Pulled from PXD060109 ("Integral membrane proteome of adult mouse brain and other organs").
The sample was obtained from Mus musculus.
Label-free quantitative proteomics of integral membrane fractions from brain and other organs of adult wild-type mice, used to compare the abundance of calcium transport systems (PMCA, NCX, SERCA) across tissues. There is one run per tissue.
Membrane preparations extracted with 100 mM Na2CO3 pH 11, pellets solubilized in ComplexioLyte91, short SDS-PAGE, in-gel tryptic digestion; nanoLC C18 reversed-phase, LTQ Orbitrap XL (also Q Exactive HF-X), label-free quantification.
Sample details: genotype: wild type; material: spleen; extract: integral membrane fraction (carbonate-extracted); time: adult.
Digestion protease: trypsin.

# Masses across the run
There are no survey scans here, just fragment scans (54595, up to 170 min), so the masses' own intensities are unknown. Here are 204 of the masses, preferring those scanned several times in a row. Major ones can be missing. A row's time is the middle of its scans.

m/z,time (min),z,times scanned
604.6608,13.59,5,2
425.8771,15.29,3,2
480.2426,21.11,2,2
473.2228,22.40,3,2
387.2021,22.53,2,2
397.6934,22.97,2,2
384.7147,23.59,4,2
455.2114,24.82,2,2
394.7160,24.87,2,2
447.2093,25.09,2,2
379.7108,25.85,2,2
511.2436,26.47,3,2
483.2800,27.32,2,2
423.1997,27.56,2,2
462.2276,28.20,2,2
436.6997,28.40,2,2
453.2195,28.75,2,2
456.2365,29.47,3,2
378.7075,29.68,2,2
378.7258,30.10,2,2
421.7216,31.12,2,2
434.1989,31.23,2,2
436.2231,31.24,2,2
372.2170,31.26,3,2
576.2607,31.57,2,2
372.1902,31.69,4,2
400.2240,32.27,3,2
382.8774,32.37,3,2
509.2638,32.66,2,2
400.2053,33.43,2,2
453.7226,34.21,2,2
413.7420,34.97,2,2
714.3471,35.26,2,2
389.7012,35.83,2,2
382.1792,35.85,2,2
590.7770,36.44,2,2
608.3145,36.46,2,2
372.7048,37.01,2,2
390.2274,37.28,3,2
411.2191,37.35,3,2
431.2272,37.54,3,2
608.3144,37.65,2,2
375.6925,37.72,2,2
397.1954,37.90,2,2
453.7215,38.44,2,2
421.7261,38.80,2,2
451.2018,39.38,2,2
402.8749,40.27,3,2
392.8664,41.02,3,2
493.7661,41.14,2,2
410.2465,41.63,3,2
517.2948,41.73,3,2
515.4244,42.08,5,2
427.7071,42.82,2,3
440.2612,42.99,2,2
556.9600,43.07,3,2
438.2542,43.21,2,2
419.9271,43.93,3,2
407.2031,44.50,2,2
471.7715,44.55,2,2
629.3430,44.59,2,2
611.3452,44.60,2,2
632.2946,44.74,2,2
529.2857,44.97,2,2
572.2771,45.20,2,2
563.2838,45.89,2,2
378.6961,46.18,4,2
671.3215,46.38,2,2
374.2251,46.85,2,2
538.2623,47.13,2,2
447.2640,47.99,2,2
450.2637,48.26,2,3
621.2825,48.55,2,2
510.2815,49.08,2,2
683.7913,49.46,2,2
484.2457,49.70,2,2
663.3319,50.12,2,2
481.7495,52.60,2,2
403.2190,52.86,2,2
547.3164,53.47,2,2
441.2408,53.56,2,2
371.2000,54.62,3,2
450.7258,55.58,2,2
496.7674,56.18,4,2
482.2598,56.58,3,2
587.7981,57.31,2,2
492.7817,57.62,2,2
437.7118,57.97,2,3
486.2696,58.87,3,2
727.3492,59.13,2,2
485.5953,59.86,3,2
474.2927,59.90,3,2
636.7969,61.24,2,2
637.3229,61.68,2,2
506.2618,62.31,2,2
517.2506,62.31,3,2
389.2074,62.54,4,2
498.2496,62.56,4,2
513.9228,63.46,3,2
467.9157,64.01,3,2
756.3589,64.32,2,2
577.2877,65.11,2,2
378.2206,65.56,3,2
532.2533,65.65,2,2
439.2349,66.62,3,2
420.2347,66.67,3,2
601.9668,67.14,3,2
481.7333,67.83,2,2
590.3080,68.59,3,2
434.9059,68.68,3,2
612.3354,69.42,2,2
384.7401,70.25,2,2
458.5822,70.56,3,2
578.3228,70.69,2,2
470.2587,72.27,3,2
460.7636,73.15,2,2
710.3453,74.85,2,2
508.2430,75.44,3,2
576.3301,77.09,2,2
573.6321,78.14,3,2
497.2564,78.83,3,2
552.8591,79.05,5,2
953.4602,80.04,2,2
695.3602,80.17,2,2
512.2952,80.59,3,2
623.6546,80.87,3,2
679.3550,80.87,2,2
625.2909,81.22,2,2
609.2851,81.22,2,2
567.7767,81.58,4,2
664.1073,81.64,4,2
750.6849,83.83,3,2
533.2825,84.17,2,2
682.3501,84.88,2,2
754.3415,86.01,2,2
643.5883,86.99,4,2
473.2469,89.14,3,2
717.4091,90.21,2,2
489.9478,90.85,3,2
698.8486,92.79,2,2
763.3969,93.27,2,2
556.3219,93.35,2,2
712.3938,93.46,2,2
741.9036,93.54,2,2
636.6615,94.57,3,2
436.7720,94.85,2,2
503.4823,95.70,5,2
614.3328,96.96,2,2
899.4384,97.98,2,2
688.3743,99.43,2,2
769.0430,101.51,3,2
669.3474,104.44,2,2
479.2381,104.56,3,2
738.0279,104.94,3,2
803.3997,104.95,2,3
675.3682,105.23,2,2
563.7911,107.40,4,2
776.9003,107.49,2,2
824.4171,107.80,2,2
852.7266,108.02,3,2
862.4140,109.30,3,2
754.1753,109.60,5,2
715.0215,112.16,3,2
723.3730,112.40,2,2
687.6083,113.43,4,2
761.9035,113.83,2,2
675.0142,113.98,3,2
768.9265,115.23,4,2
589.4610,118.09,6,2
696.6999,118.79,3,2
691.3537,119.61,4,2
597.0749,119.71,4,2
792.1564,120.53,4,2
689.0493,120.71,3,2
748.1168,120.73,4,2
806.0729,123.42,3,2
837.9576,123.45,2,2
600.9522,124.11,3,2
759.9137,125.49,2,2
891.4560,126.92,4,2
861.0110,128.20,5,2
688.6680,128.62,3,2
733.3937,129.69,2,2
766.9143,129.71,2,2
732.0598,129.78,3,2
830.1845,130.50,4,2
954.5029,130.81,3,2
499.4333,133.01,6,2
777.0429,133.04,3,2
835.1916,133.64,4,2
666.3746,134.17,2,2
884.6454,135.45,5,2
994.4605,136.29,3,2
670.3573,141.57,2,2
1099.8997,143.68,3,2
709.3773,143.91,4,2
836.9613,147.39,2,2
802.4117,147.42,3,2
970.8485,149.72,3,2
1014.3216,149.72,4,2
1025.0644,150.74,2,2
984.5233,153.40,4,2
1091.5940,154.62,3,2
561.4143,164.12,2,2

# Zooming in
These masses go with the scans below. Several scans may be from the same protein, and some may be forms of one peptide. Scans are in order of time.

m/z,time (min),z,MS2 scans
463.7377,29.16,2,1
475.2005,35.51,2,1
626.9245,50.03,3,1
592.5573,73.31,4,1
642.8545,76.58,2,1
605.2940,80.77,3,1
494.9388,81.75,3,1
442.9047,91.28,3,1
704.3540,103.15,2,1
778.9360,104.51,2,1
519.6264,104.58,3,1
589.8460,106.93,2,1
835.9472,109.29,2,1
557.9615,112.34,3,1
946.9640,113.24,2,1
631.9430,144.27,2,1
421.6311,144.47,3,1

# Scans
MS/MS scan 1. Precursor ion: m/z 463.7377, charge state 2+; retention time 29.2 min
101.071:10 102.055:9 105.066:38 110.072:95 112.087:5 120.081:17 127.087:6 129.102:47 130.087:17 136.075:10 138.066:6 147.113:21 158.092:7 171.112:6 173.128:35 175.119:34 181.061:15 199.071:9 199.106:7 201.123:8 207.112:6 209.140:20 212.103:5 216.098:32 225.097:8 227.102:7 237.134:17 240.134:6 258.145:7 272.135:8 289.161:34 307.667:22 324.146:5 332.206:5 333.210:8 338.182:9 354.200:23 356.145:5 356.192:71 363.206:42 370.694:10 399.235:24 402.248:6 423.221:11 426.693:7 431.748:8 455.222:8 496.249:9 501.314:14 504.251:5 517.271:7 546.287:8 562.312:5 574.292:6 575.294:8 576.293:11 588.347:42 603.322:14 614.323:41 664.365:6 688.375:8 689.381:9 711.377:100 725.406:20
Labelled peaks: 175.12 [y_1] | 289.16 [y_2] | 517.27 [y_4] | 614.32 [y_5] | 307.67 [y_5++] | 711.38 [y_6] | 356.19 [y_6++] | 216.10 [b_2] | 158.09 [y_1-NH3] | 272.14 [y_2-NH3] | 199.07 [b_2-NH3] | 455.22 [precursor-NH3++] | 423.22 [int PPLD] | 101.07 [imm Q] | 112.09 [imm R-NH3]
Peptide: SQPPLDNR - medium
From: Unconventional myosin-Ig (Myo1g, Q5SUA5), if the peptide is right

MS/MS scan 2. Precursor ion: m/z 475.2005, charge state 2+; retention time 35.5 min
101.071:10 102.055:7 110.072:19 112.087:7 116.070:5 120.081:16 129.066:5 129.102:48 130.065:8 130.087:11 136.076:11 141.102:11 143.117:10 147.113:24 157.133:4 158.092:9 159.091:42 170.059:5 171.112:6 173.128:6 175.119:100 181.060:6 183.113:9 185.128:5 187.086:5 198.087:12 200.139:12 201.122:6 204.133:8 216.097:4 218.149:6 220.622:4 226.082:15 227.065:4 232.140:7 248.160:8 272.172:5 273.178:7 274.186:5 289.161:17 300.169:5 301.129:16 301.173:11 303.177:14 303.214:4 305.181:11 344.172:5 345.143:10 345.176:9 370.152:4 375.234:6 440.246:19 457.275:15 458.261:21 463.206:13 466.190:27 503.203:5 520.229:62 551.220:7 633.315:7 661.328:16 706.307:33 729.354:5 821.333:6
Labelled peaks: 175.12 [y_1] | 303.18 [y_2] | 463.21 [y_3] | 520.23 [y_4] | 706.31 [y_5] | 821.33 [y_6] | 158.09 [y_1-NH3] | 503.20 [y_4-NH3] | 345.14 [y_5-NH3++] | 226.08 [b_2-H2O] | 227.07 [b_2-NH3] | 101.07 [a_1] | 216.10 [a_2] | 466.19 [precursor-H2O++] | 112.09 [imm R-NH3] | 159.09 [imm W]
Peptide: QDWGC(+57.02)QR - high
From: Unconventional myosin-Ig (Myo1g, Q5SUA5)

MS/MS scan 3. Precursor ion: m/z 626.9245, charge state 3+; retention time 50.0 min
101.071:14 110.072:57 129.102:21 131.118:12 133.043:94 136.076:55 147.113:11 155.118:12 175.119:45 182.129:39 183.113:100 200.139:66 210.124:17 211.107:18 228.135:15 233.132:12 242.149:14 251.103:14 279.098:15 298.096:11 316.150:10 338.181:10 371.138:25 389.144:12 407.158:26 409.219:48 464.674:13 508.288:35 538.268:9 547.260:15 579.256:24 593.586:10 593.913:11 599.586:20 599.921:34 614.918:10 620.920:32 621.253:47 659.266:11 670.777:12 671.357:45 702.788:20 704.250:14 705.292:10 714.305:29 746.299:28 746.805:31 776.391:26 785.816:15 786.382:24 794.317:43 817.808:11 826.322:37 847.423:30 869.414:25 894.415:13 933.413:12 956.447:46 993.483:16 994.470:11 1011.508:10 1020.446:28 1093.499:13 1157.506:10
Labelled peaks: 175.12 [y_1] | 338.18 [y_2] | 409.22 [y_3] | 508.29 [y_4] | 671.36 [y_5] | 786.38 [y_6] | 933.41 [y_7] | 1020.45 [y_8] | 1157.51 [y_9] | 579.26 [y_9++] | 659.27 [y_10++] | 702.79 [y_11++] | 746.30 [y_12++] | 826.32 [y_13++] | 228.14 [b_2] | 869.41 [y_7-CH4SO] | 956.45 [y_8-CH4SO] | 547.26 [y_9-CH4SO++] | 714.31 [y_12-CH4SO++] | 794.32 [y_13-CH4SO++] | 817.81 [y_13-NH3++] | 210.12 [b_2-H2O] | 211.11 [b_2-NH3] | 371.14 [b_3-NH3] | 704.25 [b_6-H2O] | 464.67 [b_8-H2O++] | 101.07 [a_1] | 200.14 [a_2] | 620.92 [precursor-H2O+++] | 621.25 [precursor-NH3+++] | 251.10 [int DY-CO] | 279.10 [int DY] | 298.10 [int C(+57.02)H] | 110.07 [imm H] | 133.04 [imm C(cam)] | 136.08 [imm Y] | 746.81 [y_12++ 13C]
Peptide: QVC(+57.02)SSC(+57.02)HSM(+15.99)DYVAYR - high
From: Cytochrome c1, heme protein, mitochondrial (Cyc1, Q9D0M3)

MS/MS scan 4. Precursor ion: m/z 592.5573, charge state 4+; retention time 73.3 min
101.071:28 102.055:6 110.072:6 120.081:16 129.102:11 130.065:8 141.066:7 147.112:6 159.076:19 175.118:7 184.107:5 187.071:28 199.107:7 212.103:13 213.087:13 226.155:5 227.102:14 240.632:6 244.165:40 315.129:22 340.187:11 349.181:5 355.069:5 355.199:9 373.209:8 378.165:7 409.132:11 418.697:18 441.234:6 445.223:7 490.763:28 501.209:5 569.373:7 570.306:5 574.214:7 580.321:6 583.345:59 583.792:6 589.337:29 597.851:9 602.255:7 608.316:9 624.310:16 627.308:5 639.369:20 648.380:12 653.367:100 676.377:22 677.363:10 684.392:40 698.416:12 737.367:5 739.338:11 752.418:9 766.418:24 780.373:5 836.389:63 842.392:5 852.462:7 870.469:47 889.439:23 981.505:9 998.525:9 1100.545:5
Labelled peaks: 175.12 [y_1] | 349.18 [y_3] | 624.31 [y_5] | 739.34 [y_6] | 836.39 [y_7] | 418.70 [y_7++] | 569.37 [b_5] | 698.42 [b_6] | 589.34 [b_10++] | 653.37 [b_11++] | 766.42 [b_13++] | 608.32 [int PRPEQ] | 101.07 [imm Q] | 102.06 [imm E] | 120.08 [imm F]
Peptide: RLISVEPRPEQPEPDFQSSR - fairly high
From: Unconventional myosin-Ig (Myo1g, Q5SUA5)

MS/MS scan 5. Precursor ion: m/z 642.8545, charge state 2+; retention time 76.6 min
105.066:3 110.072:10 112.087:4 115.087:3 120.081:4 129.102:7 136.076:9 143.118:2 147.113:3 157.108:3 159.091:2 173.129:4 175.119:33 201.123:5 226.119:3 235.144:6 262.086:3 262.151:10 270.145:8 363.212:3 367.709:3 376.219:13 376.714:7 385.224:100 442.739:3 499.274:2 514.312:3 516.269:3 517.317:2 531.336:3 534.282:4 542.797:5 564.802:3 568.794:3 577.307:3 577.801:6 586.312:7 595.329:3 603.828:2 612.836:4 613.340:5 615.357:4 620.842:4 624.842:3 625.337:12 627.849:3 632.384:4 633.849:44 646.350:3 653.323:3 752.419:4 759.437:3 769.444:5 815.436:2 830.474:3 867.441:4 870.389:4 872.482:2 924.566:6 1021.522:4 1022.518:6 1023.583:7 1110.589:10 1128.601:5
Labelled peaks: 175.12 [y_1] | 531.34 [y_4] | 632.38 [y_5] | 769.44 [y_6] | 385.22 [y_6++] | 442.74 [y_7++] | 542.80 [y_9++] | 586.31 [y_10++] | 201.12 [b_2] | 516.27 [b_5] | 653.32 [b_6] | 1110.59 [b_10] | 157.11 [y_1-H2O] | 514.31 [y_4-NH3] | 615.36 [y_5-NH3] | 752.42 [y_6-NH3] | 376.22 [y_6-H2O++] | 376.71 [y_6-NH3++] | 867.44 [y_7-NH3] | 534.28 [y_9-NH3++] | 577.31 [y_10-H2O++] | 577.80 [y_10-NH3++] | 270.15 [b_3-H2O] | 173.13 [a_2] | 633.85 [precursor-H2O++] | 110.07 [imm H] | 112.09 [imm R-NH3]
Peptide: LSSLDHTSIRR - high
From: Cytochrome c1, heme protein, mitochondrial (Cyc1, Q9D0M3)

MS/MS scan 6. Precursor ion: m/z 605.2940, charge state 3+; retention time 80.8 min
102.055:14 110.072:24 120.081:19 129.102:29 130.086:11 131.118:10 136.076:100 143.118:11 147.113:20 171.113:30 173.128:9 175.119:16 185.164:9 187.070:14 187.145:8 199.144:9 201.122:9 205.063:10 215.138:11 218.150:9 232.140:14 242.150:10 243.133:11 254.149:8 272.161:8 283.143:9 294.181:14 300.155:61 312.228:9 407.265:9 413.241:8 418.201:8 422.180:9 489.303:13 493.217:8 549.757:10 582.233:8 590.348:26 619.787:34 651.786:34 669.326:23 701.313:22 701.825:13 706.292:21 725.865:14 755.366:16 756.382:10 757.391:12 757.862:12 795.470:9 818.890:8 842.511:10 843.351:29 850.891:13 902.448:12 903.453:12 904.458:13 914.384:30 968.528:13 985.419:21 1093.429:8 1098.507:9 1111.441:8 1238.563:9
Labelled peaks: 175.12 [y_1] | 232.14 [y_2] | 418.20 [y_4] | 706.29 [y_6] | 843.35 [y_7] | 422.18 [y_7++] | 914.38 [y_8] | 985.42 [y_9] | 493.22 [y_9++] | 1098.51 [y_10] | 549.76 [y_10++] | 651.79 [y_12++] | 701.31 [y_13++] | 757.86 [y_14++] | 850.89 [y_16++] | 171.11 [b_2] | 300.16 [b_3] | 413.24 [b_4] | 1238.56 [y_12-CH4SO] | 619.79 [y_12-CH4SO++] | 669.33 [y_13-CH4SO++] | 725.87 [y_14-CH4SO++] | 818.89 [y_16-CH4SO++] | 143.12 [a_2] | 272.16 [a_3] | 102.06 [imm E] | 110.07 [imm H]
Peptide: IGELVGM(+15.99)LAAHC(+57.02)QGEGR - high
From: Unconventional myosin-Ig (Myo1g, Q5SUA5)

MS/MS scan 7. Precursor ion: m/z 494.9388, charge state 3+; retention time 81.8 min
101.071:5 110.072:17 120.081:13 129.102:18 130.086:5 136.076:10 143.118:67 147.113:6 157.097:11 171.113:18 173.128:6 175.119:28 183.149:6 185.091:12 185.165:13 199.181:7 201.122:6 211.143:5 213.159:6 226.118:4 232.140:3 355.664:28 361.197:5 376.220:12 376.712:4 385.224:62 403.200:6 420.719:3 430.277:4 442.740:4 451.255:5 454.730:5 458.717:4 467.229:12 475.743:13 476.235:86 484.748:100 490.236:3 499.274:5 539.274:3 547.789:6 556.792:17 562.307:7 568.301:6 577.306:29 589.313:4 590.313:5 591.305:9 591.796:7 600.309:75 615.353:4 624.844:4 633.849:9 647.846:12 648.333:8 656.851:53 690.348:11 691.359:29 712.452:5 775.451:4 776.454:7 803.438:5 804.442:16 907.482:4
Relative to scan 5, this peptide measures about 198.10 Da heavier. Recurring here: scan 5's y_1, y_6++ and y_7++.
Labelled peaks: 175.12 [y_1] | 385.22 [y_6++] | 442.74 [y_7++] | 499.27 [y_8++] | 556.79 [y_9++] | 600.31 [y_10++] | 656.85 [y_11++] | 171.11 [b_2] | 615.35 [y_5-NH3] | 376.22 [y_6-H2O++] | 376.71 [y_6-NH3++] | 547.79 [y_9-H2O++] | 591.31 [y_10-H2O++] | 591.80 [y_10-NH3++] | 647.85 [y_11-H2O++] | 648.33 [y_11-NH3++] | 143.12 [a_2] | 173.13 [int LS-CO] | 201.12 [int LS] | 110.07 [imm H]
Peptide: GLLSS(+27.99)LDHTSIRR - fairly high
From: Cytochrome c1, heme protein, mitochondrial (Cyc1, Q9D0M3)

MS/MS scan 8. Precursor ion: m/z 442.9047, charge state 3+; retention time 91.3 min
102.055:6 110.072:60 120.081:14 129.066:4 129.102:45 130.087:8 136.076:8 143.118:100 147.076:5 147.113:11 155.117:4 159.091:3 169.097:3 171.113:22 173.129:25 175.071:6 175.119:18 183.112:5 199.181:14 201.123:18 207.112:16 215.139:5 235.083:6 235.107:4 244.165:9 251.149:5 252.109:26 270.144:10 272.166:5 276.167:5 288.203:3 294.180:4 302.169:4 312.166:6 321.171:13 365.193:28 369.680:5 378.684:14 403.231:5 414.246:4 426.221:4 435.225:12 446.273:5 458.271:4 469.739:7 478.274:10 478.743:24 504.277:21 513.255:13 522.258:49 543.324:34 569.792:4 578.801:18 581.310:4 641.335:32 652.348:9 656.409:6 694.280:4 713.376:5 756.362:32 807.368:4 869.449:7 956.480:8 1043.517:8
Relative to scan 7, this peptide measures about 156.10 Da lighter. Recurring here: that scan's b_2 and y_1. Shifted by that mass, divided by the ion's charge: that scan's y_9++ to 478.74 (y_8++ here), y_10++ to 522.26 (y_9++ here), y_11++ to 578.80 (y_10++ here).
Labelled peaks: 175.12 [y_1] | 288.20 [y_2] | 403.23 [y_3] | 504.28 [y_4] | 641.34 [y_5] | 321.17 [y_5++] | 756.36 [y_6] | 378.68 [y_6++] | 869.45 [y_7] | 435.23 [y_7++] | 956.48 [y_8] | 478.74 [y_8++] | 1043.52 [y_9] | 522.26 [y_9++] | 578.80 [y_10++] | 171.11 [b_2] | 312.17 [y_5-H2O++] | 369.68 [y_6-H2O++] | 426.22 [y_7-H2O++] | 469.74 [y_8-H2O++] | 513.26 [y_9-H2O++] | 569.79 [y_10-H2O++] | 143.12 [a_2] | 147.08 [int SS-CO] | 173.13 [int LS-CO] | 175.07 [int SS] | 183.11 [int LS-H2O] | 201.12 [int LS] | 110.07 [imm H]
Peptide: GLLSSLDHTS(+27.99)IR - fairly high
From: Cytochrome c1, heme protein, mitochondrial (Cyc1, Q9D0M3)

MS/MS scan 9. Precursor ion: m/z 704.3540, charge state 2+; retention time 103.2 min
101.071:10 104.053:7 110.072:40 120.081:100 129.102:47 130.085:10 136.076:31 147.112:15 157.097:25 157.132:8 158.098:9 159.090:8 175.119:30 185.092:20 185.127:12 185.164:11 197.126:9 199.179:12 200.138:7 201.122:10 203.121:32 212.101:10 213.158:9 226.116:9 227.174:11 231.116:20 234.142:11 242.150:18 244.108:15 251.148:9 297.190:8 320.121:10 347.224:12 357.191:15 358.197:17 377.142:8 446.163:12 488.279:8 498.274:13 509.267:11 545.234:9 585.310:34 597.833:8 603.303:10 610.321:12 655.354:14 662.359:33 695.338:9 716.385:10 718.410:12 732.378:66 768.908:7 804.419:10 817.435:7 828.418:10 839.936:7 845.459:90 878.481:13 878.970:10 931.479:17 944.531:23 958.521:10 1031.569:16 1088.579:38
Labelled peaks: 175.12 [y_1] | 498.27 [y_4] | 585.31 [y_5] | 732.38 [y_6] | 845.46 [y_7] | 944.53 [y_8] | 1031.57 [y_9] | 1088.58 [y_10] | 320.12 [b_3] | 377.14 [b_4] | 446.16 [b_5-H2O] | 545.23 [b_6-H2O] | 695.34 [precursor-H2O++] | 185.16 [int VL-CO] | 213.16 [int VL] | 110.07 [imm H] | 120.08 [imm F]
Peptide: DGFGSVLFSSHVR - high
From: Unconventional myosin-Ig (Myo1g, Q5SUA5)

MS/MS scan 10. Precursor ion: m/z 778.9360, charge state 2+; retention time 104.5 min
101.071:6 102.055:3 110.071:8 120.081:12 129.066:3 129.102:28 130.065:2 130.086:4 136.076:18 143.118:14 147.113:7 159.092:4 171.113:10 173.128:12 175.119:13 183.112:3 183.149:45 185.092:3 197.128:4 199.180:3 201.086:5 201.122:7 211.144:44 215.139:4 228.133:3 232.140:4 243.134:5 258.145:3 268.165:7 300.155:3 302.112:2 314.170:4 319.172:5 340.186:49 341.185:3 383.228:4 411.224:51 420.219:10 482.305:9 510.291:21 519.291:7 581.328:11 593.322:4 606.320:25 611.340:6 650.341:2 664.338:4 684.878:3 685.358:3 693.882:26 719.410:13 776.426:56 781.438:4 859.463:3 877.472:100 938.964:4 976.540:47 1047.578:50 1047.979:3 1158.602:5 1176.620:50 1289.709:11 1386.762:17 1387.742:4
Labelled peaks: 175.12 [y_1] | 232.14 [y_2] | 319.17 [y_3] | 420.22 [y_4] | 519.29 [y_5] | 606.32 [y_6] | 719.41 [y_7] | 776.43 [y_8] | 877.47 [y_9] | 976.54 [y_10] | 1047.58 [y_11] | 1176.62 [y_12] | 1289.71 [y_13] | 1386.76 [y_14] | 693.88 [y_14++] | 171.11 [b_2] | 268.17 [b_3] | 510.29 [b_5] | 581.33 [b_6] | 781.44 [b_8] | 859.46 [y_9-H2O] | 1158.60 [y_12-H2O] | 684.88 [y_14-H2O++] | 143.12 [a_2] | 173.13 [int VT-CO] | 183.11 [int VT-H2O] | 183.15 [int PL-CO] | 197.13 [int VP] | 201.09 [int EA] | 201.12 [int VT] | 211.14 [int PL] | 215.14 [int LE-CO] | 243.13 [int LE] | 258.15 [int VTG] | 300.16 [int EAV] | 314.17 [int LEA] | 340.19 [int PLE] | 411.22 [int PLEA] | 611.34 [int PLEAVT] | 102.06 [imm E]
Peptide: AVPLEAVTGLSVTSGR - high
From: Unconventional myosin-Ig (Myo1g, Q5SUA5)

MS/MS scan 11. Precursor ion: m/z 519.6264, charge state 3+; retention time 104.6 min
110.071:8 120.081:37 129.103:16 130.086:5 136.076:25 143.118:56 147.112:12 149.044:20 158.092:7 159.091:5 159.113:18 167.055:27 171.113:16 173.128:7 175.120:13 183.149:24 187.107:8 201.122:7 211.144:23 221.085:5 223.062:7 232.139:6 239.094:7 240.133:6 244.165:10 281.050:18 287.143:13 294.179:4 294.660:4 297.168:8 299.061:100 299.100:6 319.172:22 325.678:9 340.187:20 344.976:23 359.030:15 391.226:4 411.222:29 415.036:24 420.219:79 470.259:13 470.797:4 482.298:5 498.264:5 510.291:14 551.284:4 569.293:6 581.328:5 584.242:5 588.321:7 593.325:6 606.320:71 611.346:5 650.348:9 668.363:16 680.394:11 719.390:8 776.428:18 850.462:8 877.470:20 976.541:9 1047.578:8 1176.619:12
Same neutral mass as scan 10, at another charge and at about the same time. The peaks in common include that scan's y_3, y_4, y_6, y_8, y_9, y_10, y_11 and y_12.
Labelled peaks: 175.12 [y_1] | 232.14 [y_2] | 319.17 [y_3] | 420.22 [y_4] | 606.32 [y_6] | 776.43 [y_8] | 877.47 [y_9] | 976.54 [y_10] | 1047.58 [y_11] | 1176.62 [y_12] | 171.11 [b_2] | 510.29 [b_5] | 581.33 [b_6] | 680.39 [b_7] | 158.09 [y_1-NH3] | 294.66 [y_6-H2O++] | 143.12 [a_2] | 482.30 [a_5] | 340.19 [int PLE] | 411.22 [int PLEA]
Peptide: AVPLEAVTGLSVTSGR - high
From: Unconventional myosin-Ig (Myo1g, Q5SUA5)

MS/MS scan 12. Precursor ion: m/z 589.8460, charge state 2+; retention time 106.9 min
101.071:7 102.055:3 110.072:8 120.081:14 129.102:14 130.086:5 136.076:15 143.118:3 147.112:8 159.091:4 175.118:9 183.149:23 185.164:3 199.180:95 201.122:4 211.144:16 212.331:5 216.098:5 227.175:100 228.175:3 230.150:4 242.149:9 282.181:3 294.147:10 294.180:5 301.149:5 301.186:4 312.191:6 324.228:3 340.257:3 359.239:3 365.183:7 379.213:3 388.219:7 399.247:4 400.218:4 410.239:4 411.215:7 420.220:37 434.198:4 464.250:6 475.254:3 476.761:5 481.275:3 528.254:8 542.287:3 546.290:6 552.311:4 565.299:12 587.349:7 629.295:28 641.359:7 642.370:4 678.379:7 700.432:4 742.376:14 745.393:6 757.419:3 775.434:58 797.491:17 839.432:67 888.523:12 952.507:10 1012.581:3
Labelled peaks: 147.11 [y_1] | 294.15 [y_2] | 365.18 [y_3] | 528.25 [y_4] | 629.30 [y_5] | 742.38 [y_6] | 839.43 [y_7] | 420.22 [y_7++] | 952.51 [y_8] | 476.76 [y_8++] | 227.18 [b_2] | 340.26 [b_3] | 129.10 [y_1-H2O] | 130.09 [y_1-NH3] | 230.15 [y_2-CH4SO] | 301.19 [y_3-CH4SO] | 464.25 [y_4-CH4SO] | 565.30 [y_5-CH4SO] | 678.38 [y_6-CH4SO] | 775.43 [y_7-CH4SO] | 388.22 [y_7-CH4SO++] | 411.22 [y_7-H2O++] | 199.18 [a_2] | 183.15 [int LP-CO] | 211.14 [int LP] | 294.18 [int PLT-H2O] | 312.19 [int PLT] | 324.23 [int LLP] | 475.25 [int PLTY] | 546.29 [int PLTYA] | 136.08 [imm Y]
Peptide: LLLPLTYAM(+15.99)K - high
From: Cytochrome c1, heme protein, mitochondrial (Cyc1, Q9D0M3)

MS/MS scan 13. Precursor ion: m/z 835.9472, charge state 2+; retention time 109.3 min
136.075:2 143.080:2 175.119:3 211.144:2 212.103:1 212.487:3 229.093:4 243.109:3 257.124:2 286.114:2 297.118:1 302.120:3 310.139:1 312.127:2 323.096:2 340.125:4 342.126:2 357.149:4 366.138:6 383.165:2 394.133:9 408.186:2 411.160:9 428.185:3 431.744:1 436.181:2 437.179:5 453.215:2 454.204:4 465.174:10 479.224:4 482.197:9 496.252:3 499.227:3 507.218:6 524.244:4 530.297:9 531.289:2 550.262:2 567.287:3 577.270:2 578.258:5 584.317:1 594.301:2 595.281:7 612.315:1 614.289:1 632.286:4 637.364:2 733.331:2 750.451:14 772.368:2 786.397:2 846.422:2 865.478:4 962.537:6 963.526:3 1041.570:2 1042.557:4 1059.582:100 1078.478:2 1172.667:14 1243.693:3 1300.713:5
Labelled peaks: 175.12 [y_1] | 637.36 [y_5] | 750.45 [y_6] | 865.48 [y_7] | 962.54 [y_8] | 1059.58 [y_9] | 530.30 [y_9++] | 1172.67 [y_10] | 1243.69 [y_11] | 1300.71 [y_12] | 143.08 [b_2] | 257.12 [b_3] | 428.19 [b_5] | 499.23 [b_6] | 612.32 [b_7] | 1041.57 [y_9-H2O] | 1042.56 [y_9-NH3] | 411.16 [b_5-NH3] | 482.20 [b_6-NH3] | 594.30 [b_7-H2O] | 595.28 [b_7-NH3] | 584.32 [a_7] | 211.14 [int LP] | 229.09 [int NN] | 243.11 [int NGA] | 286.11 [int NNG] | 310.14 [int PPD] | 357.15 [int ANNG] | 136.08 [imm Y]
Peptide: AANNGALPPDLSYIVR - high
From: Cytochrome c1, heme protein, mitochondrial (Cyc1, Q9D0M3)

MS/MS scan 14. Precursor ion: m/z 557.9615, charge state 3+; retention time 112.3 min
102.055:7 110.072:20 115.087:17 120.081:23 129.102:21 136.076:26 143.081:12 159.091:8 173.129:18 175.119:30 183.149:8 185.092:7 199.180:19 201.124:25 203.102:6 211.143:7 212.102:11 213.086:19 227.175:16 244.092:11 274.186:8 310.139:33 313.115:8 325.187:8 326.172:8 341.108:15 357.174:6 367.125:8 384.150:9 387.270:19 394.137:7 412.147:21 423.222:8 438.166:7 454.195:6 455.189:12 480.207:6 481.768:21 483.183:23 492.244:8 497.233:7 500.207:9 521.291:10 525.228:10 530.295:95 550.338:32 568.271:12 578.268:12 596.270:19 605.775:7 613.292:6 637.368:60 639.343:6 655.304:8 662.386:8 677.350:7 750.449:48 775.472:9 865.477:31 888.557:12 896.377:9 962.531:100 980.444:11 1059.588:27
Relative to scan 13, this peptide measures about 0.98 Da heavier. Recurring here: that scan's b_2, y_1, y_5, y_6, y_7, y_8, y_9 and y_9++. Shifted by that mass: scan 13's b_6 to 500.21, b_7 to 613.29.
Labelled peaks: 175.12 [y_1] | 274.19 [y_2] | 387.27 [y_3] | 550.34 [y_4] | 637.37 [y_5] | 750.45 [y_6] | 865.48 [y_7] | 962.53 [y_8] | 481.77 [y_8++] | 1059.59 [y_9] | 530.30 [y_9++] | 143.08 [b_2] | 500.21 [b_6] | 613.29 [b_7] | 521.29 [y_9-H2O++] | 412.15 [b_5-NH3] | 483.18 [b_6-NH3] | 596.27 [b_7-NH3] | 115.09 [a_2] | 173.13 [int LS-CO] | 183.15 [int LP-CO] | 185.09 [int PD-CO] | 201.12 [int LS] | 211.14 [int LP] | 213.09 [int PD] | 244.09 [int N(+0.98)GA] | 310.14 [int PPD] | 326.17 [int PDL] | 357.17 [int N(+0.98)GAL] | 423.22 [int LPPD] | 136.08 [imm Y]
Peptide: AANN(+0.98)GALPPDLSYIVR - medium; else AAN(+0.98)NGALPPDLSYIVR - very low
The peaks do not settle the modification site.
From: Cytochrome c1, heme protein, mitochondrial (Cyc1, Q9D0M3)

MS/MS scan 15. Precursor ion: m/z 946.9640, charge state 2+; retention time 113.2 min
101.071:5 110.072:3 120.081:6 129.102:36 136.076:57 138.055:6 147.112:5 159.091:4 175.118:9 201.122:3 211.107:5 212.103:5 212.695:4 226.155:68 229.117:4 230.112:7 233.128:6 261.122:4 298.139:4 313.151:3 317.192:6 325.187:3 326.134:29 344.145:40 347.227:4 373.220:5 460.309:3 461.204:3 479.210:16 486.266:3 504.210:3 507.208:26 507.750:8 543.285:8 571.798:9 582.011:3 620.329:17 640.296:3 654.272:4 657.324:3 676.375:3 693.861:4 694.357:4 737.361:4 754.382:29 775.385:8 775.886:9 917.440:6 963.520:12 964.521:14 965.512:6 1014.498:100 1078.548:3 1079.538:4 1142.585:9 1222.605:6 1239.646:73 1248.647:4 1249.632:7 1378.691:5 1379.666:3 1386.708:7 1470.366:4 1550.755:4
Labelled peaks: 175.12 [y_1] | 317.19 [y_3] | 543.29 [y_5] | 657.32 [y_6] | 754.38 [y_7] | 917.44 [y_8] | 1014.50 [y_9] | 507.75 [y_9++] | 1142.59 [y_10] | 571.80 [y_10++] | 1239.65 [y_11] | 620.33 [y_11++] | 1386.71 [y_12] | 693.86 [y_12++] | 775.39 [y_13++] | 229.12 [b_2] | 344.15 [b_3] | 507.21 [b_4] | 654.27 [b_5] | 640.30 [y_6-NH3] | 737.36 [y_7-NH3] | 1222.61 [y_11-NH3] | 211.11 [b_2-H2O] | 326.13 [b_3-H2O] | 201.12 [a_2] | 479.21 [a_4] | 212.10 [int PN] | 226.16 [int PK] | 233.13 [int PY-CO] | 261.12 [int PY] | 298.14 [int PEA] | 373.22 [int FPK] | 486.27 [int PKPY] | 120.08 [imm F] | 136.08 [imm Y] | 694.36 [y_12++ 13C] | 775.89 [y_13++ 13C]
Peptide: (+27.99)-LSDYFPKPYPNPEAAR - medium; else LS(+27.99)DYFPKPYPNPEAAR - very low
The peaks do not settle the modification site.
From: Cytochrome c1, heme protein, mitochondrial (Cyc1, Q9D0M3)

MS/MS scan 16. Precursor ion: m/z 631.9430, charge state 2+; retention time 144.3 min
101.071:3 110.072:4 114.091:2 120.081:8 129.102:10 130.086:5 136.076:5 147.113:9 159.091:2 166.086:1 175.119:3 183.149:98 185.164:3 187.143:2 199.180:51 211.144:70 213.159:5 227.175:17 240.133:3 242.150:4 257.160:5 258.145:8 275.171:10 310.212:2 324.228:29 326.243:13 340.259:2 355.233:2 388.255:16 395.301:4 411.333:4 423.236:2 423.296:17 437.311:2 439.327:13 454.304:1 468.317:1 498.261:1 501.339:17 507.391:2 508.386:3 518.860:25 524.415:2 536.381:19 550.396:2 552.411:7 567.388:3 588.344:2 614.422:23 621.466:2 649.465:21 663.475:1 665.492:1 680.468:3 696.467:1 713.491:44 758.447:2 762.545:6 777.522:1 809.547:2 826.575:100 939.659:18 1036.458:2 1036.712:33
Labelled peaks: 147.11 [y_1] | 275.17 [y_2] | 388.26 [y_3] | 501.34 [y_4] | 614.42 [y_5] | 713.49 [y_6] | 826.58 [y_7] | 939.66 [y_8] | 1036.71 [y_9] | 518.86 [y_9++] | 227.18 [b_2] | 324.23 [b_3] | 437.31 [b_4] | 550.40 [b_5] | 649.47 [b_6] | 762.55 [b_7] | 129.10 [y_1-H2O] | 130.09 [y_1-NH3] | 257.16 [y_2-H2O] | 258.15 [y_2-NH3] | 696.47 [y_6-NH3] | 809.55 [y_7-NH3] | 199.18 [a_2] | 621.47 [a_6] | 183.15 [int IP-CO] | 185.16 [int IV-CO] | 211.14 [int IP] | 213.16 [int IV] | 242.15 [int LQ] | 326.24 [int IIV] | 340.26 [int LLL] | 355.23 [int LLQ] | 423.30 [int PIIV] | 439.33 [int IIVL] | 468.32 [int LLLQ] | 536.38 [int PIIVL] | 101.07 [imm Q]
Peptide: LIPIIVLLLQK - high
From: Unconventional myosin-Ig (Myo1g, Q5SUA5)

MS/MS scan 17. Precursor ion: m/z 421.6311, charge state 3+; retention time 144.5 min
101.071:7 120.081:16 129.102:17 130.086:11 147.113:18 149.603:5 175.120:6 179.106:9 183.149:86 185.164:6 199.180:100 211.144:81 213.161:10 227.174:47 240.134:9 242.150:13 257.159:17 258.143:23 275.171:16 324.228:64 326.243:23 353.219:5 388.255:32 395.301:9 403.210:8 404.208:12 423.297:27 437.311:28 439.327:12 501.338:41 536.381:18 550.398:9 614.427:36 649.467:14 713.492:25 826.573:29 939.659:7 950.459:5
Same neutral mass as scan 16, in a different charge state and at about the same time. Shared peaks include that scan's y_1, y_2, y_3, y_4, y_5, y_6, y_7 and y_8.
Labelled peaks: 147.11 [y_1] | 275.17 [y_2] | 388.26 [y_3] | 501.34 [y_4] | 614.43 [y_5] | 713.49 [y_6] | 826.57 [y_7] | 939.66 [y_8] | 227.17 [b_2] | 324.23 [b_3] | 437.31 [b_4] | 550.40 [b_5] | 649.47 [b_6] | 129.10 [y_1-H2O] | 130.09 [y_1-NH3] | 257.16 [y_2-H2O] | 258.14 [y_2-NH3] | 199.18 [a_2] | 183.15 [int IP-CO] | 185.16 [int IV-CO] | 211.14 [int IP] | 213.16 [int IV] | 242.15 [int LQ] | 326.24 [int IIV] | 423.30 [int PIIV] | 439.33 [int IIVL] | 536.38 [int PIIVL] | 101.07 [imm Q]
Peptide: LIPIIVLLLQK - high
From: Unconventional myosin-Ig (Myo1g, Q5SUA5)

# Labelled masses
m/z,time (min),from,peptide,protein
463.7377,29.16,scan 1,SQPPLDNR (uncertain),"Myo1g, if the peptide is right"
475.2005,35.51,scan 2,QDWGC(+57.02)QR,Myo1g
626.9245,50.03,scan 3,QVC(+57.02)SSC(+57.02)HSM(+15.99)DYVAYR,Cyc1
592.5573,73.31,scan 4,RLISVEPRPEQPEPDFQSSR,Myo1g
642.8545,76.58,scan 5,LSSLDHTSIRR,Cyc1
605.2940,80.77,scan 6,IGELVGM(+15.99)LAAHC(+57.02)QGEGR,Myo1g
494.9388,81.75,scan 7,GLLSS(+27.99)LDHTSIRR,Cyc1
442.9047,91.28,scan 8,GLLSSLDHTS(+27.99)IR,Cyc1
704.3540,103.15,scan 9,DGFGSVLFSSHVR,Myo1g
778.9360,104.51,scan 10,AVPLEAVTGLSVTSGR,Myo1g
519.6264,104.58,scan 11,AVPLEAVTGLSVTSGR,Myo1g
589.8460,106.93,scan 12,LLLPLTYAM(+15.99)K,Cyc1
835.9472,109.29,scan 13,AANNGALPPDLSYIVR,Cyc1
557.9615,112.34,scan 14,AANN(+0.98)GALPPDLSYIVR (site uncertain),Cyc1
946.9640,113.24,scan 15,(+27.99)-LSDYFPKPYPNPEAAR (site uncertain),Cyc1
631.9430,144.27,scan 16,LIPIIVLLLQK,Myo1g
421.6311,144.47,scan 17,LIPIIVLLLQK,Myo1g

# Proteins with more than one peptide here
- Scans 2, 4, 6, 9, 10, 11, 16 and 17: 6 peptides of Unconventional myosin-Ig (Myo1g, Q5SUA5). These scans cover residues 715-725, 833-839, 870-882, 916-931, 960-976 and 995-1014 of its 1024 residues. Scan 1 may belong here too.
- Scans 3, 5, 7, 8, 12, 13, 14 and 15: 7 peptides of Cytochrome c1, heme protein, mitochondrial (Cyc1, Q9D0M3). These scans cover residues 100-112, 119-133, 171-202 and 298-307 of its 325 residues.